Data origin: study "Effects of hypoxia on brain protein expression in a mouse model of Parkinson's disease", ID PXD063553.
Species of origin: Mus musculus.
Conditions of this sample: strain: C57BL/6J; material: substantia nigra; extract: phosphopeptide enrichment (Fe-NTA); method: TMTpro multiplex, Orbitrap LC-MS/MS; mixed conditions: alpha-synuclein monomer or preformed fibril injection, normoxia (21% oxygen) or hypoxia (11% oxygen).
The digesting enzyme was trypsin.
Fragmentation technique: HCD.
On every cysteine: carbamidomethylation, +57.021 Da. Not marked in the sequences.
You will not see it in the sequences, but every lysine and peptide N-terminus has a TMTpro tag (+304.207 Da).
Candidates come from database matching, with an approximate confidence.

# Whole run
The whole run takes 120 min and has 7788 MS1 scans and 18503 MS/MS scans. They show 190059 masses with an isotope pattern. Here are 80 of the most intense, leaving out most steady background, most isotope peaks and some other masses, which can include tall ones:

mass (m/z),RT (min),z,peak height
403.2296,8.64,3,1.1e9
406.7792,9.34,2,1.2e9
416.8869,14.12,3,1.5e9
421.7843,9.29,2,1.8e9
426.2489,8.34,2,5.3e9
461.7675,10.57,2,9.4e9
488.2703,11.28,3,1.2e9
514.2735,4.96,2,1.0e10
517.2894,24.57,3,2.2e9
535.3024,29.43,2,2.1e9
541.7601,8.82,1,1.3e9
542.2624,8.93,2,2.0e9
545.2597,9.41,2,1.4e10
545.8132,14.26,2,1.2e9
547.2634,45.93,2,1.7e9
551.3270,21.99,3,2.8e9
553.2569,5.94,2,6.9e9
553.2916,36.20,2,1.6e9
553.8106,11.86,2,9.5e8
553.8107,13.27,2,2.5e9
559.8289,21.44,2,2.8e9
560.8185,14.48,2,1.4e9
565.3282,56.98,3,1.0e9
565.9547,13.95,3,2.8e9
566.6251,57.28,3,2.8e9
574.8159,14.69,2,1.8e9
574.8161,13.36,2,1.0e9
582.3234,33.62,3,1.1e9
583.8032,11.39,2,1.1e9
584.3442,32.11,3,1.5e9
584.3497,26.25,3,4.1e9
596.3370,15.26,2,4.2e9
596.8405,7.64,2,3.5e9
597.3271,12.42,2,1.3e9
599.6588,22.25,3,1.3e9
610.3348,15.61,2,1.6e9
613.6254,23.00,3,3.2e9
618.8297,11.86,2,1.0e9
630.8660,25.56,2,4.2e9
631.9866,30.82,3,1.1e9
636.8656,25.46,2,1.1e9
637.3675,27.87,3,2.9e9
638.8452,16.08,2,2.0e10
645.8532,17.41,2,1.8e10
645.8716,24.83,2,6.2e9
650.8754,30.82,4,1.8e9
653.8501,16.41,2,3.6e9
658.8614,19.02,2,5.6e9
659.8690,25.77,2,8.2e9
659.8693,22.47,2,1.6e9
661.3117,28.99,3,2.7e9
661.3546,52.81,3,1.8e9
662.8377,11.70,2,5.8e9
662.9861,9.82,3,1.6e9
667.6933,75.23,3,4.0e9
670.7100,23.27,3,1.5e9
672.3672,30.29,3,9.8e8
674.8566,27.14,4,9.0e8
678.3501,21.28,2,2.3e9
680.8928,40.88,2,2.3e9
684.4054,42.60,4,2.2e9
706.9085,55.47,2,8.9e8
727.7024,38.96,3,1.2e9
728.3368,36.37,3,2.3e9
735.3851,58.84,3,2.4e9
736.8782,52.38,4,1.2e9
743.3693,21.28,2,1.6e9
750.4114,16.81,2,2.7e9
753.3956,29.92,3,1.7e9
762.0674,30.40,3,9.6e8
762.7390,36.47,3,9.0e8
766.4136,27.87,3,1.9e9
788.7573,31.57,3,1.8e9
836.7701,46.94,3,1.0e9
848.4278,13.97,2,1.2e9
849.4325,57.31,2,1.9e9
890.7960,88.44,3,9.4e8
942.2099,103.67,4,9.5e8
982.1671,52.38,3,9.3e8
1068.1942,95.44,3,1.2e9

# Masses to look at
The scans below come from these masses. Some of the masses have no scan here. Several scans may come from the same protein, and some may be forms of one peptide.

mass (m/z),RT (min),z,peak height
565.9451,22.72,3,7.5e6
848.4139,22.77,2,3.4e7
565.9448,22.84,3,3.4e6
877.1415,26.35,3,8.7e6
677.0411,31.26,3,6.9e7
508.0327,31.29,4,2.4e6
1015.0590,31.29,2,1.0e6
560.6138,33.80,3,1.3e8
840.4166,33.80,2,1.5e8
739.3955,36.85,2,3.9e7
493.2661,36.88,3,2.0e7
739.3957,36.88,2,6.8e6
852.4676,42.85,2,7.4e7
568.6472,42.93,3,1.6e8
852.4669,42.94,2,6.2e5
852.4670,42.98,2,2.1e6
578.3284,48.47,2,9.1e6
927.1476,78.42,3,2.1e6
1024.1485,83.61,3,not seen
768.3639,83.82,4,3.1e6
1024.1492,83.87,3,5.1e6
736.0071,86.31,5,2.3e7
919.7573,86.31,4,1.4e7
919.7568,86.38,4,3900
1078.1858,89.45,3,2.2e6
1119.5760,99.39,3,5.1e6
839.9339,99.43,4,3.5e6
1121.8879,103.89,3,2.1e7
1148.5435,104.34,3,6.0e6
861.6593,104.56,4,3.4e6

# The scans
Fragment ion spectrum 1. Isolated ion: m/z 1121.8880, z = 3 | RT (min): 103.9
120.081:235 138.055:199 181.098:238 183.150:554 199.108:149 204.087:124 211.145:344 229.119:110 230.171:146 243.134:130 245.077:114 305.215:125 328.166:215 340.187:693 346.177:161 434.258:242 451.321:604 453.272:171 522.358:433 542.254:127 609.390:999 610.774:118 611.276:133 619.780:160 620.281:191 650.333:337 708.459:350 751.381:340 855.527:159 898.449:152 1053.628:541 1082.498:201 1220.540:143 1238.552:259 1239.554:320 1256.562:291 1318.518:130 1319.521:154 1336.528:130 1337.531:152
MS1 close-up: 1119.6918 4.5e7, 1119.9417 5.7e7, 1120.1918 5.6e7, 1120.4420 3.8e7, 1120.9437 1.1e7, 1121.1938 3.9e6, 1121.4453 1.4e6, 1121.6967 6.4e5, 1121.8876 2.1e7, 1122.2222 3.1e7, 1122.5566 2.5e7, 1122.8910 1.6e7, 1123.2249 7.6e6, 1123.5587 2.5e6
Identified fragments:
  451.321 y1 +K
  522.358 y2 +A
  609.390 y3 +S
  708.459 y4 +V
  855.527 y5 +F
  1053.628 y7 +PT
  434.258 b1 +E
  650.333 b3 +SE
  751.381 b4 +T
  898.449 b5 +F
  1082.498 b7-H3PO4
  1256.562 b9-H3PO4
  1336.528 b9-H2O
  181.098 int(PT-H2O)
  183.150 int(PI-CO)
  199.108 int(PT)
  211.145 int(PI)
  229.119 int(ID)
  243.134 int(IE)
  245.077 int(DE)
  328.166 int(FPT-H2O)
  340.187 int(PIE)
  346.177 int(FPT)
  453.272 int(PIEI)
  120.081 imm. F
  305.215 cleaved tag
  1337.531 b9-H2O iso1
Potential peptides:
#1 ESETFS[Phospho]DSSPIEIIDEFPTFVSAK 60%
#2 ESETFSDS[Phospho]SPIEIIDEFPTFVSAK 25%
#3 ESETFSDSS[Phospho]PIEIIDEFPTFVSAK 15%
Protein: Reticulon-4 (Rtn4, Q99P72)

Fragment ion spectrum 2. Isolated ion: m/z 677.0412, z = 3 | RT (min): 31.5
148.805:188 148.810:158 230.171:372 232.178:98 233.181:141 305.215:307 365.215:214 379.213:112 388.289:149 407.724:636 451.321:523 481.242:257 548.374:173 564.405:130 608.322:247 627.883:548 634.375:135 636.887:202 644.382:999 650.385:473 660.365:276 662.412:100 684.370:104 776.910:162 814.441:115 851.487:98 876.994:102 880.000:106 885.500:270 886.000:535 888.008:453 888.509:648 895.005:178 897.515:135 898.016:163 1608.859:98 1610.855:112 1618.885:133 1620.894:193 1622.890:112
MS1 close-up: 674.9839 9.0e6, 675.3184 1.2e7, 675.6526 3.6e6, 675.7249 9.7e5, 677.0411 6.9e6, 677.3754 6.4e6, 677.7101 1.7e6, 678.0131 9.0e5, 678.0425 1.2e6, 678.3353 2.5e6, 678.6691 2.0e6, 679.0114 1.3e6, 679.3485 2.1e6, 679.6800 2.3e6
Identified fragments:
  451.321 y1 +K
  564.405 y2 +I
  608.322 b3 +TSD
  662.412 y6-H3PO4++
  684.370 b7-H3PO4++
  644.382 precursor-H3PO4+++
  305.215 cleaved tag
Potential peptides:
#1 TSDS[Phospho]KEEIK 90%
Protein: Reticulon-4 (Rtn4, Q99P72)

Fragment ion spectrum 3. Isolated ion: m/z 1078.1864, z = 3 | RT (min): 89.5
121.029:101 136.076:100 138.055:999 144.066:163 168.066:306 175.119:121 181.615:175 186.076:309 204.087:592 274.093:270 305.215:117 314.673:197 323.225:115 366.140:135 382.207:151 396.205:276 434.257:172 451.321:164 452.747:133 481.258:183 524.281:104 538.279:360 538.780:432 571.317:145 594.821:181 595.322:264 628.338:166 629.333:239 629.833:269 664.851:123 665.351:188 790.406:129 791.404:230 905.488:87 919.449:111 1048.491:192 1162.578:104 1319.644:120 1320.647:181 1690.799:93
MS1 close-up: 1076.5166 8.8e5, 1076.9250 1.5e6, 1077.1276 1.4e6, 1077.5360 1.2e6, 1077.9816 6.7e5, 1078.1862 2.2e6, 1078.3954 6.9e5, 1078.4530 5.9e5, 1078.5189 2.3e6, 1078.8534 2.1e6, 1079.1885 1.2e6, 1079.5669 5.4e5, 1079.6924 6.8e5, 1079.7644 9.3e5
Identified fragments:
  175.119 y1 +R
  790.406 y7
  919.449 y8 +E
  1048.491 y9 +E
  1319.644 y12 +GTI
  434.257 b1 +E
  571.317 b2 +H
  628.338 b3 +G
  314.673 b3++
  791.404 b4 +Y
  396.205 b4++
  452.747 b5++ +L
  481.258 b6++ +G
  538.279 b7++ +N
  594.821 b8++ +L
  629.333 b9-H3PO4++
  664.851 b10-H3PO4++
  136.076 imm. Y
  305.215 cleaved tag
  538.780 b7++ iso1
  595.322 b8++ iso1
  629.833 b9-H3PO4++ iso1
  665.351 b10-H3PO4++ iso1
  1320.647 y12 iso1
Potential peptides:
#1 EHGYLGNLS[Phospho]AVASTEGTIEETLNEASR 98%
Protein: Reticulon-4 (Rtn4, Q99P72)

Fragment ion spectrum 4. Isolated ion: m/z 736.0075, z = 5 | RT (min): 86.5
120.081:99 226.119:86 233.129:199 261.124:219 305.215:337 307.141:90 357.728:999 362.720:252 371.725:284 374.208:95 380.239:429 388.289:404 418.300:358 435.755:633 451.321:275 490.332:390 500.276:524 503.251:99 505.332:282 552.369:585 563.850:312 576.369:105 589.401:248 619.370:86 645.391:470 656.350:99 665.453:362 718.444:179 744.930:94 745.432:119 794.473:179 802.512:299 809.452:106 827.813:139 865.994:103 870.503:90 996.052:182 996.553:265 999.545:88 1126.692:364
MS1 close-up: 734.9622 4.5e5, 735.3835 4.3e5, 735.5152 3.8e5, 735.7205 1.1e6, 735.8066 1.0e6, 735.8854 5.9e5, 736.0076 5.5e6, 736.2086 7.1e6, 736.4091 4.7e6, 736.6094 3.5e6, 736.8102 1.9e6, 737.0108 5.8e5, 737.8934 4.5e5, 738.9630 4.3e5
Identified fragments:
  451.321 y1 +K
  552.369 y2 +T
  665.453 y3 +I
  802.512 y4 +H
  1126.692 y7 +PNL
  563.850 y7++
  744.930 y10++ +SFQ
  809.452 y11++ +E
  865.994 y12++ +L
  996.052 y14++ +PY
  418.300 b1 +L
  505.332 b2 +S
  576.369 b3 +A
  619.370 y8-NH3++
  645.391 b4-H3PO4
  870.503 b6-H3PO4
  999.545 b7-H3PO4
  794.473 b10-H3PO4++
  226.119 int(PQ)
  233.129 int(PY-CO)
  261.124 int(PY)
  374.208 int(PYL)
  490.332 int(GK)
  503.251 int(PYLE)
  589.401 int(VGK)
  718.444 int(EVGK)
  120.081 imm. F
  305.215 cleaved tag
  745.432 y10++ iso1
  996.553 y14++ iso1
Potential peptides:
#1 LSAS[Phospho]PQEVGKPYLESFQPNLHITK 99%
Protein: Reticulon-4 (Rtn4, Q99P72)

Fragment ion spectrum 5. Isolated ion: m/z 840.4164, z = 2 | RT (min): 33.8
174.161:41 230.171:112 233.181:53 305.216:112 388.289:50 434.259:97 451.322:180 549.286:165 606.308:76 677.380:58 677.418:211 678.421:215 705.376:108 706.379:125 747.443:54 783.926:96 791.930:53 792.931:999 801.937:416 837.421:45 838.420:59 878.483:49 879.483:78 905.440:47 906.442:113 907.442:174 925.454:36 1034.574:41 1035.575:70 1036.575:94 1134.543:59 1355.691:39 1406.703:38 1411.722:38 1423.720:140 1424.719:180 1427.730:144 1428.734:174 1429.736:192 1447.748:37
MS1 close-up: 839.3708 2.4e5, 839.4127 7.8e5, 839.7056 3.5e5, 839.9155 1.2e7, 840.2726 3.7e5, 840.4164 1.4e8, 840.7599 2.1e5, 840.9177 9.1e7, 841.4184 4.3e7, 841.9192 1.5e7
Identified fragments:
  451.322 y1 +K
  677.418 y3 +PE
  434.259 b1 +E
  549.286 b2 +D
  606.308 b3 +G
  705.376 b4 +V
  905.440 b6-H3PO4
  677.380 a4
  305.216 cleaved tag
Potential peptides:
#1 EDGVMS[Phospho]PEK 99%
Protein: Reticulon-4 (Rtn4, Q99P72)

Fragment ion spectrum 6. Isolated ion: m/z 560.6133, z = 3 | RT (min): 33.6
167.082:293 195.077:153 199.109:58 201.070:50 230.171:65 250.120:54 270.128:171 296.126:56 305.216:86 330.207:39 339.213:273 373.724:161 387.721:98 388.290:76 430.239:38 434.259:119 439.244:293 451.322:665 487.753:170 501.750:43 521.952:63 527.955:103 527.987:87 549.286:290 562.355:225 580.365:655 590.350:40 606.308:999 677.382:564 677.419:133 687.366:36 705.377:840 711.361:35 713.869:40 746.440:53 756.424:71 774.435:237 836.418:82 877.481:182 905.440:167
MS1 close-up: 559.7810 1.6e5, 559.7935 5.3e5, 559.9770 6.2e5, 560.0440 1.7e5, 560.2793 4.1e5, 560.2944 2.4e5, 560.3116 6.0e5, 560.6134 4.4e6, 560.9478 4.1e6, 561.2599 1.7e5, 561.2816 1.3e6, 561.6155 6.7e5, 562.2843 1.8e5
The same neutral mass as scan 5, at another charge and at about the same time. Recurring here: that scan's b1, b2, b3, b4, y1 and y3.
Identified fragments:
  451.322 y1 +K
  580.365 y2 +E
  677.419 y3 +P
  339.213 y3++
  434.259 b1 +E
  549.286 b2 +D
  606.308 b3 +G
  705.377 b4 +V
  836.418 b5 +M
  562.355 y2-H2O
  330.207 y3-H2O++
  746.440 y4-H3PO4
  373.724 y4-H3PO4++
  877.481 y5-H3PO4
  439.244 y5-H3PO4++
  687.366 b4-H2O
  905.440 b6-H3PO4
  677.382 a4
  527.955 precursor-H3PO4+++
  305.216 cleaved tag
Potential peptides:
#1 EDGVMS[Phospho]PEK 99%
Protein: Reticulon-4 (Rtn4, Q99P72)

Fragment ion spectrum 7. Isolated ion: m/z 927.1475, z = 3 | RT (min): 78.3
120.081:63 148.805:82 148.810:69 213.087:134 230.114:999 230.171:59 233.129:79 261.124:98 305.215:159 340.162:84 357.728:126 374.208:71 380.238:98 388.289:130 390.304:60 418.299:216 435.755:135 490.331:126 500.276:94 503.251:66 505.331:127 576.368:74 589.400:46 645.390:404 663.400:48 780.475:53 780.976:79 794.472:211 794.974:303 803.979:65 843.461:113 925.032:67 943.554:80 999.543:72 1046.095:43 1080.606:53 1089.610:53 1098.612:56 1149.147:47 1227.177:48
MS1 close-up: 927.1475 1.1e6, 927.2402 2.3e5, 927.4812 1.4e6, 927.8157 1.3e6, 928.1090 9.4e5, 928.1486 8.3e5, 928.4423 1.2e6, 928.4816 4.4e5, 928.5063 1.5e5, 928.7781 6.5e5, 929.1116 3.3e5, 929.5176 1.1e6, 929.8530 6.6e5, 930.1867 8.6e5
Relative to scan 4, the neutral mass is about 896.58 Da lighter. Shared peaks include scan 4's b1, b2 and b3. Moved by the same mass: scan 4's y7 to 230.114 (y2 here).
Identified fragments:
  230.114 y2 +PN
  418.299 b1 +L
  505.331 b2 +S
  576.368 b3 +A
  843.461 b10++
  213.087 y2-NH3
  340.162 y3-H2O
  645.390 b4-H3PO4
  999.543 b7-H3PO4
  1098.612 b8-H3PO4
  794.472 b10-H3PO4++
  390.304 a1
  233.129 int(PY-CO)
  261.124 int(PY)
  374.208 int(PYL)
  490.331 int(GK)
  503.251 int(PYLE)
  589.400 int(VGK)
  943.554 int(PQEVGK)
  120.081 imm. F
  305.215 cleaved tag
  794.974 b10-H3PO4++ iso1
Potential peptides:
#1 LSAS[Phospho]PQEVGKPYLESFQPN 90%
Protein: Reticulon-4 (Rtn4, Q99P72)

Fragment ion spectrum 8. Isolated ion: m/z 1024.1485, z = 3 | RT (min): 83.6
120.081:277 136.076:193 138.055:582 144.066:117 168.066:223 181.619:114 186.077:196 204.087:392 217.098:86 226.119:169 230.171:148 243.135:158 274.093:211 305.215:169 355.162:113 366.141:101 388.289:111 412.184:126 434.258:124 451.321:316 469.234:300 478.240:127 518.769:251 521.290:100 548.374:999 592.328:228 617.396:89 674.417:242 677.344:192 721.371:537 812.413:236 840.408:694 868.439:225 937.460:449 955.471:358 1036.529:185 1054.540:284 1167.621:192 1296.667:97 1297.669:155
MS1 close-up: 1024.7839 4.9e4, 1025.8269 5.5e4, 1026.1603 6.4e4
Identified fragments:
  451.321 y1 +K
  548.374 y2 +P
  434.258 b1 +E
  521.290 b2 +S
  592.328 b3 +A
  721.371 b4 +E
  868.439 b5 +F
  955.471 b6 +S
  1054.540 b7 +V
  1167.621 b8 +L
  1296.667 b9 +E
  617.396 y3-H3PO4
  674.417 y4-H3PO4
  937.460 b6-H2O
  1036.529 b7-H2O
  243.135 int(LE)
  120.081 imm. F
  136.076 imm. Y
  305.215 cleaved tag
Potential peptides:
#1 ESAEFSVLEYSEMGSSFNGS[Phospho]PK 99%
Protein: Reticulon-4 (Rtn4, Q99P72)

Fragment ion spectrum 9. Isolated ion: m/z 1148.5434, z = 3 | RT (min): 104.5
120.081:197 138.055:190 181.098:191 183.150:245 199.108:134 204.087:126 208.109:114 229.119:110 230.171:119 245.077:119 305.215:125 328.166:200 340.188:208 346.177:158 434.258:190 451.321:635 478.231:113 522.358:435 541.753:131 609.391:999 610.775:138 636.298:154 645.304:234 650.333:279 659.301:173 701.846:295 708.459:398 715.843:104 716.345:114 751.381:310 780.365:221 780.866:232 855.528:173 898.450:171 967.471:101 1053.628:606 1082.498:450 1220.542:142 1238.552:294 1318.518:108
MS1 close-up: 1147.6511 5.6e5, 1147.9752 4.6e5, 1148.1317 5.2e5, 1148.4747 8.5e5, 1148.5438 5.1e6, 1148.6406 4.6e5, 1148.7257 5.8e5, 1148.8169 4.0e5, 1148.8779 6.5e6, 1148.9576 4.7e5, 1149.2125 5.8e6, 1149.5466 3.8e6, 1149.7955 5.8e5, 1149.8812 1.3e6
Identified fragments:
  451.321 y1 +K
  522.358 y2 +A
  609.391 y3 +S
  708.459 y4 +V
  855.528 y5 +F
  1053.628 y7 +PT
  434.258 b1 +E
  650.333 b3 +SE
  751.381 b4 +T
  898.450 b5 +F
  967.471 b6-H3PO4
  1082.498 b7-H3PO4
  181.098 int(PT-H2O)
  199.108 int(PT)
  229.119 int(ID)
  245.077 int(DE)
  328.166 int(FPT-H2O)
  340.188 int(PIE)
  346.177 int(FPT)
  120.081 imm. F
  305.215 cleaved tag
Potential peptides:
#1 ESETFS[Phospho]DSS[Phospho]PIEIIDEFPTFVSAK 80%
#2 ESETFS[Phospho]DS[Phospho]SPIEIIDEFPTFVSAK 10%
#3 ESETFSDS[Phospho]S[Phospho]PIEIIDEFPTFVSAK 5%
Protein: Reticulon-4 (Rtn4, Q99P72)

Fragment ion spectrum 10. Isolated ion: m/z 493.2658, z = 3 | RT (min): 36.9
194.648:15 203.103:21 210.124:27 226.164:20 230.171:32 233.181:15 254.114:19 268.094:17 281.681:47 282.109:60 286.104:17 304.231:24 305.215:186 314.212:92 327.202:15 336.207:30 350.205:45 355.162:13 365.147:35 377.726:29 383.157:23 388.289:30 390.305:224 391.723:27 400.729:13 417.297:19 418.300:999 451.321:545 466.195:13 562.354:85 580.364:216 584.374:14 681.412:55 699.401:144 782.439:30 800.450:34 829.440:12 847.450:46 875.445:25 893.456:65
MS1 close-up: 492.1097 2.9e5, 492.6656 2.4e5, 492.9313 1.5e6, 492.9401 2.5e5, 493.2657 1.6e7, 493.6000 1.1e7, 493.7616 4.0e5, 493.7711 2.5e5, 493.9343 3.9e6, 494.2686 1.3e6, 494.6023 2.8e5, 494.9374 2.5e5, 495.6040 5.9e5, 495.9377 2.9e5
Identified fragments:
  451.321 y1 +K
  226.164 y1++
  580.364 y2 +E
  681.412 y3 +T
  418.300 b1 +L
  562.354 y2-H2O
  281.681 y2-H2O++
  584.374 b3-H3PO4
  699.401 b4-H3PO4
  800.450 b5-H3PO4
  390.305 a1
  305.215 cleaved tag
Potential peptides:
#1 LPS[Phospho]DTEK 99%
Protein: Reticulon-4 (Rtn4, Q99P72)

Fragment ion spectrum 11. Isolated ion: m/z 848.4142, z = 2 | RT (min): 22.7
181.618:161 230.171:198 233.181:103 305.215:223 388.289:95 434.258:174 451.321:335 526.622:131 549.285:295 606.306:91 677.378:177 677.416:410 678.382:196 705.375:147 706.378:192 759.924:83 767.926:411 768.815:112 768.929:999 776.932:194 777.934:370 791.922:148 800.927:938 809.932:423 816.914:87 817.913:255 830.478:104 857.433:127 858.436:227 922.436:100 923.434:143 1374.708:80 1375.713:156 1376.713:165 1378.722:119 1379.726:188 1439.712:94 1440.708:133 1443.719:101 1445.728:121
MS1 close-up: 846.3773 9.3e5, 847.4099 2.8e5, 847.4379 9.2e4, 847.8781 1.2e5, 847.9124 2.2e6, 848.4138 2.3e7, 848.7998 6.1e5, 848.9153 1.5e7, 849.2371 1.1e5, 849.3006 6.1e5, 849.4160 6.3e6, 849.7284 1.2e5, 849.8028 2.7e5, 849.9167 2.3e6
Relative to scan 5, this peptide measures about 16.00 Da heavier. Recurring here: that scan's b1, b2, b3, b4, y1 and y3.
Identified fragments:
  451.321 y1 +K
  677.416 y3 +PE
  434.258 b1 +E
  549.285 b2 +D
  606.306 b3 +G
  705.375 b4 +V
  677.378 a4
  305.215 cleaved tag
Potential peptides:
#1 EDGVM[Oxidation]S[Phospho]PEK 99%
Protein: Reticulon-4 (Rtn4, Q99P72)

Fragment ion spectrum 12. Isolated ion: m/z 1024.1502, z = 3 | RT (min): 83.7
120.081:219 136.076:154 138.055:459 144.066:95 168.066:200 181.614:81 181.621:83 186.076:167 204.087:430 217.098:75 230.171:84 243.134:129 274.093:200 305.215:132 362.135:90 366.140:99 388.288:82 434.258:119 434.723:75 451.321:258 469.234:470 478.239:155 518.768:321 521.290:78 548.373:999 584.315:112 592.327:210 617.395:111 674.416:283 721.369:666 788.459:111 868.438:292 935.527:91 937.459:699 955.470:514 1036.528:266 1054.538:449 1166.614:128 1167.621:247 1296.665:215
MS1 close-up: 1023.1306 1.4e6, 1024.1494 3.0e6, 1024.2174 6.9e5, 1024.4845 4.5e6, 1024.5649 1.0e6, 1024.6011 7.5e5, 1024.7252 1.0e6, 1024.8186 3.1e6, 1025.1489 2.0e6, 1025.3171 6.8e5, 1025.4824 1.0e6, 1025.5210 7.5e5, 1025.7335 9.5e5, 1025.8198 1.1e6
The same precursor as scan 8 and at about the same time. Shared peaks include scan 8's b4, b5, b6, b7, b8, b9, y1 and y2.
Identified fragments:
  451.321 y1 +K
  548.373 y2 +P
  434.258 b1 +E
  521.290 b2 +S
  592.327 b3 +A
  721.369 b4 +E
  868.438 b5 +F
  955.470 b6 +S
  1054.538 b7 +V
  1167.621 b8 +L
  1296.665 b9 +E
  617.395 y3-H3PO4
  674.416 y4-H3PO4
  788.459 y5-H3PO4
  935.527 y6-H3PO4
  1166.614 y9-H3PO4
  937.459 b6-H2O
  1036.528 b7-H2O
  243.134 int(LE)
  120.081 imm. F
  136.076 imm. Y
  305.215 cleaved tag
Potential peptides:
#1 ESAEFSVLEYSEMGSSFNGS[Phospho]PK 99%
Protein: Reticulon-4 (Rtn4, Q99P72)

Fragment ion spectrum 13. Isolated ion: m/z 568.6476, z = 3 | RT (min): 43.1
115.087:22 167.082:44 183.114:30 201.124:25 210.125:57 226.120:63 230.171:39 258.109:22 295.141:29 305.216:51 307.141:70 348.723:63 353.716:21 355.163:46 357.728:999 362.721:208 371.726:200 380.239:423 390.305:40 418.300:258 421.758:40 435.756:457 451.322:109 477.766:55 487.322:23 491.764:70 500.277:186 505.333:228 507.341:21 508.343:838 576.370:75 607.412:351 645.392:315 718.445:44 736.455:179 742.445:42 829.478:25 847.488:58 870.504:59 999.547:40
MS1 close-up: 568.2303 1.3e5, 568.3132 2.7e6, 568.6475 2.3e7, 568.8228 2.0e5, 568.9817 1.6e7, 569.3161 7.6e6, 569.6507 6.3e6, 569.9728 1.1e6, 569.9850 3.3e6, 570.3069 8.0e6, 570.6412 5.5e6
Against scan 7, this peptide measures about 1075.50 Da lighter. The peaks in common include scan 7's b1, b2 and b3.
Identified fragments:
  451.322 y1 +K
  508.343 y2 +G
  607.412 y3 +V
  736.455 y4 +E
  418.300 b1 +L
  505.333 b2 +S
  576.370 b3 +A
  718.445 y4-H2O
  847.488 y5-NH3
  487.322 b2-H2O
  645.392 b4-H3PO4
  742.445 b5-H3PO4
  870.504 b6-H3PO4
  999.547 b7-H3PO4
  390.305 a1
  226.120 int(PQ)
  258.109 int(QE)
  355.163 int(PQE)
  305.216 cleaved tag
Potential peptides:
#1 LSAS[Phospho]PQEVGK 99%
Protein: Reticulon-4 (Rtn4, Q99P72)

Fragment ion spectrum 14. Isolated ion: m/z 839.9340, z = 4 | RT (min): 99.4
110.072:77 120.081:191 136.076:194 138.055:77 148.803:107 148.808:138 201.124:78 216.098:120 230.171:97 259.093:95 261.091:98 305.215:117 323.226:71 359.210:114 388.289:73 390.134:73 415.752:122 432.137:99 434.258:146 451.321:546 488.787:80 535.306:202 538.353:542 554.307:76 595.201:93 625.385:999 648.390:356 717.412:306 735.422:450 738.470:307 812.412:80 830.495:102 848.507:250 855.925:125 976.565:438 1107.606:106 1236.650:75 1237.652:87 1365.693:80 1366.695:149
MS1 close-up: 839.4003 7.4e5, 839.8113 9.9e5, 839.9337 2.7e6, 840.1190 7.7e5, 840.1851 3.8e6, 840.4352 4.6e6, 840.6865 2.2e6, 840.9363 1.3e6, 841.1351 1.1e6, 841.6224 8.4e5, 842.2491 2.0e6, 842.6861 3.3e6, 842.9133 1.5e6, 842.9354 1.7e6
Identified fragments:
  451.321 y1 +K
  538.353 y2 +S
  625.385 y3 +S
  738.470 y4 +L
  434.258 b1 +E
  535.306 b2 +T
  648.390 b3 +I
  735.422 b4 +S
  848.507 b5 +L
  976.565 b6 +Q
  1107.606 b7 +M
  1236.650 b8 +E
  1365.693 b9 +E
  717.412 b4-H2O
  830.495 b5-H2O
  201.124 int(IS)
  216.098 int(NT)
  259.093 int(EE)
  261.091 int(ME)
  390.134 int(MEE)
  432.137 int(SNDD)
  120.081 imm. F
  136.076 imm. Y
  305.215 cleaved tag
  1237.652 b8 iso1
Potential peptides:
#1 ETISLQMEEFNTAIYSNDDLLSSK 99%
Protein: Reticulon-4 (Rtn4, Q99P72)

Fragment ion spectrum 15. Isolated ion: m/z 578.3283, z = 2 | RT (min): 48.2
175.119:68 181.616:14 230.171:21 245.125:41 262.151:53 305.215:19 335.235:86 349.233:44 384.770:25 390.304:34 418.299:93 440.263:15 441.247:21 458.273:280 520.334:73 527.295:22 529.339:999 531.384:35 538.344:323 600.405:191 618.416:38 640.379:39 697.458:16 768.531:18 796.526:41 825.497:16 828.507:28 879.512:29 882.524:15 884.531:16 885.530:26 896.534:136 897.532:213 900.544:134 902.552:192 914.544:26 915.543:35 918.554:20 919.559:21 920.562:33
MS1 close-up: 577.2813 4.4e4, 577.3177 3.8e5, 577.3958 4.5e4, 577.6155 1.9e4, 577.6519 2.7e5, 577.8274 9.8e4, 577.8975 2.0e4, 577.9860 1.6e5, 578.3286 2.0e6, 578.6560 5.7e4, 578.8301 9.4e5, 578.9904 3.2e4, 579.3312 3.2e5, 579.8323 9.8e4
Identified fragments:
  175.119 y1 +R
  262.151 y2 +S
  458.273 y4 +PV
  418.299 b1 +L
  531.384 b2 +L
  245.125 y2-NH3
  440.263 y4-H2O
  441.247 y4-NH3
  527.295 y5-H3PO4
  640.379 y6-H3PO4
  600.405 b3-H3PO4
  697.458 b4-H3PO4
  796.526 b5-H3PO4
  390.304 a1
  529.339 precursor-H3PO4++
  305.215 cleaved tag
Potential peptides:
#1 LLS[Phospho]PVSR 99%
Protein: Liprin-alpha 4 (Ppfia4, B8QI36)

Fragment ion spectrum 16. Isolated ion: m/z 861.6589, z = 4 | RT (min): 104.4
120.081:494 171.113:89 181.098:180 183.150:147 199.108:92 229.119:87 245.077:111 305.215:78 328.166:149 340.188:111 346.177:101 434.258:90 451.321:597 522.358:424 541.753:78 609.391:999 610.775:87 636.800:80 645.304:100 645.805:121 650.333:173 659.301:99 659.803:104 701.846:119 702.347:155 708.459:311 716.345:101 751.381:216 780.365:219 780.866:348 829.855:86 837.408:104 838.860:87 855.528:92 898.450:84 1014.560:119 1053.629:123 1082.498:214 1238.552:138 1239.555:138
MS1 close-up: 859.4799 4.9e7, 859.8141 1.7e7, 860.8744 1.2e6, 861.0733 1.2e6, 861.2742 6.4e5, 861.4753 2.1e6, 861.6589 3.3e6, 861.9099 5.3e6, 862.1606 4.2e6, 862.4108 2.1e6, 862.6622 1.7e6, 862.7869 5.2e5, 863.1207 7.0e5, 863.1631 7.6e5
Identified fragments:
  451.321 y1 +K
  522.358 y2 +A
  609.391 y3 +S
  708.459 y4 +V
  855.528 y5 +F
  1053.629 y7 +PT
  434.258 b1 +E
  650.333 b3 +SE
  751.381 b4 +T
  898.450 b5 +F
  1082.498 b7-H3PO4
  171.113 int(PT-CO)
  181.098 int(PT-H2O)
  199.108 int(PT)
  229.119 int(ID)
  245.077 int(DE)
  328.166 int(FPT-H2O)
  340.188 int(PIE)
  346.177 int(FPT)
  120.081 imm. F
  305.215 cleaved tag
Potential peptides:
#1 ESETFS[Phospho]DSS[Phospho]PIEIIDEFPTFVSAK 75%
#2 ESETFS[Phospho]DS[Phospho]SPIEIIDEFPTFVSAK 10%
Protein: Reticulon-4 (Rtn4, Q99P72)

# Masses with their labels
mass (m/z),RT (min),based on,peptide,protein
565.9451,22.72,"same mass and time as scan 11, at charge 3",EDGVM[Oxidation]S[Phospho]PEK,Rtn4
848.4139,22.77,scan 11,EDGVM[Oxidation]S[Phospho]PEK,Rtn4
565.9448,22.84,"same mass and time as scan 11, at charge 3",EDGVM[Oxidation]S[Phospho]PEK,Rtn4
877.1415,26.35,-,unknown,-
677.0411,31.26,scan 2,TSDS[Phospho]KEEIK,Rtn4
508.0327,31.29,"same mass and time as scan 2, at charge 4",TSDS[Phospho]KEEIK,Rtn4
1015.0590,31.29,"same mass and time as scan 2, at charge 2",TSDS[Phospho]KEEIK,Rtn4
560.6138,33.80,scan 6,EDGVMS[Phospho]PEK,Rtn4
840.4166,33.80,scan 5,EDGVMS[Phospho]PEK,Rtn4
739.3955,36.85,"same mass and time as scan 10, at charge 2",LPS[Phospho]DTEK,Rtn4
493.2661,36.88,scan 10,LPS[Phospho]DTEK,Rtn4
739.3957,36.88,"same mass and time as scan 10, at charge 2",LPS[Phospho]DTEK,Rtn4
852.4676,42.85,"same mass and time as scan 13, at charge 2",LSAS[Phospho]PQEVGK,Rtn4
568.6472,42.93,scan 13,LSAS[Phospho]PQEVGK,Rtn4
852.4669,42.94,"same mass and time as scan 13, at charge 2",LSAS[Phospho]PQEVGK,Rtn4
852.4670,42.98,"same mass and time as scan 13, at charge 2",LSAS[Phospho]PQEVGK,Rtn4
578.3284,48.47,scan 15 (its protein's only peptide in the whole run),LLS[Phospho]PVSR,Ppfia4 (rests on one peptide)
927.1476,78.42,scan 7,LSAS[Phospho]PQEVGKPYLESFQPN,Rtn4
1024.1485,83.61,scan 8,ESAEFSVLEYSEMGSSFNGS[Phospho]PK,Rtn4
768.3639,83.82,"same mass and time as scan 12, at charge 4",ESAEFSVLEYSEMGSSFNGS[Phospho]PK,Rtn4
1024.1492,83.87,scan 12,ESAEFSVLEYSEMGSSFNGS[Phospho]PK,Rtn4
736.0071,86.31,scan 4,LSAS[Phospho]PQEVGKPYLESFQPNLHITK,Rtn4
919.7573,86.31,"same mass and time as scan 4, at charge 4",LSAS[Phospho]PQEVGKPYLESFQPNLHITK,Rtn4
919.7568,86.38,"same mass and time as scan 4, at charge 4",LSAS[Phospho]PQEVGKPYLESFQPNLHITK,Rtn4
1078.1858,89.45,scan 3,EHGYLGNLS[Phospho]AVASTEGTIEETLNEASR,Rtn4
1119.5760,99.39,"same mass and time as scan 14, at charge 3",ETISLQMEEFNTAIYSNDDLLSSK,Rtn4
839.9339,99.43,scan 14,ETISLQMEEFNTAIYSNDDLLSSK,Rtn4
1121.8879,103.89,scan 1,ESETFS[Phospho]DSSPIEIIDEFPTFVSAK (site uncertain),Rtn4
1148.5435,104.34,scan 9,ESETFS[Phospho]DSS[Phospho]PIEIIDEFPTFVSAK (site uncertain),Rtn4
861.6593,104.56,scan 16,ESETFS[Phospho]DSS[Phospho]PIEIIDEFPTFVSAK (site uncertain),Rtn4

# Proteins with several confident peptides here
- Scans 1, 2, 3, 4, 5, 6, 7, 8, 9, 10, 11, 12, 13, 14 and 16: 10 peptides of Reticulon-4 (Rtn4, Q99P72). These scans cover residues 232-258, 272-293, 339-347, 648-656, 765-788, 802-825, 831-854 and 951-957 of its 1162 residues.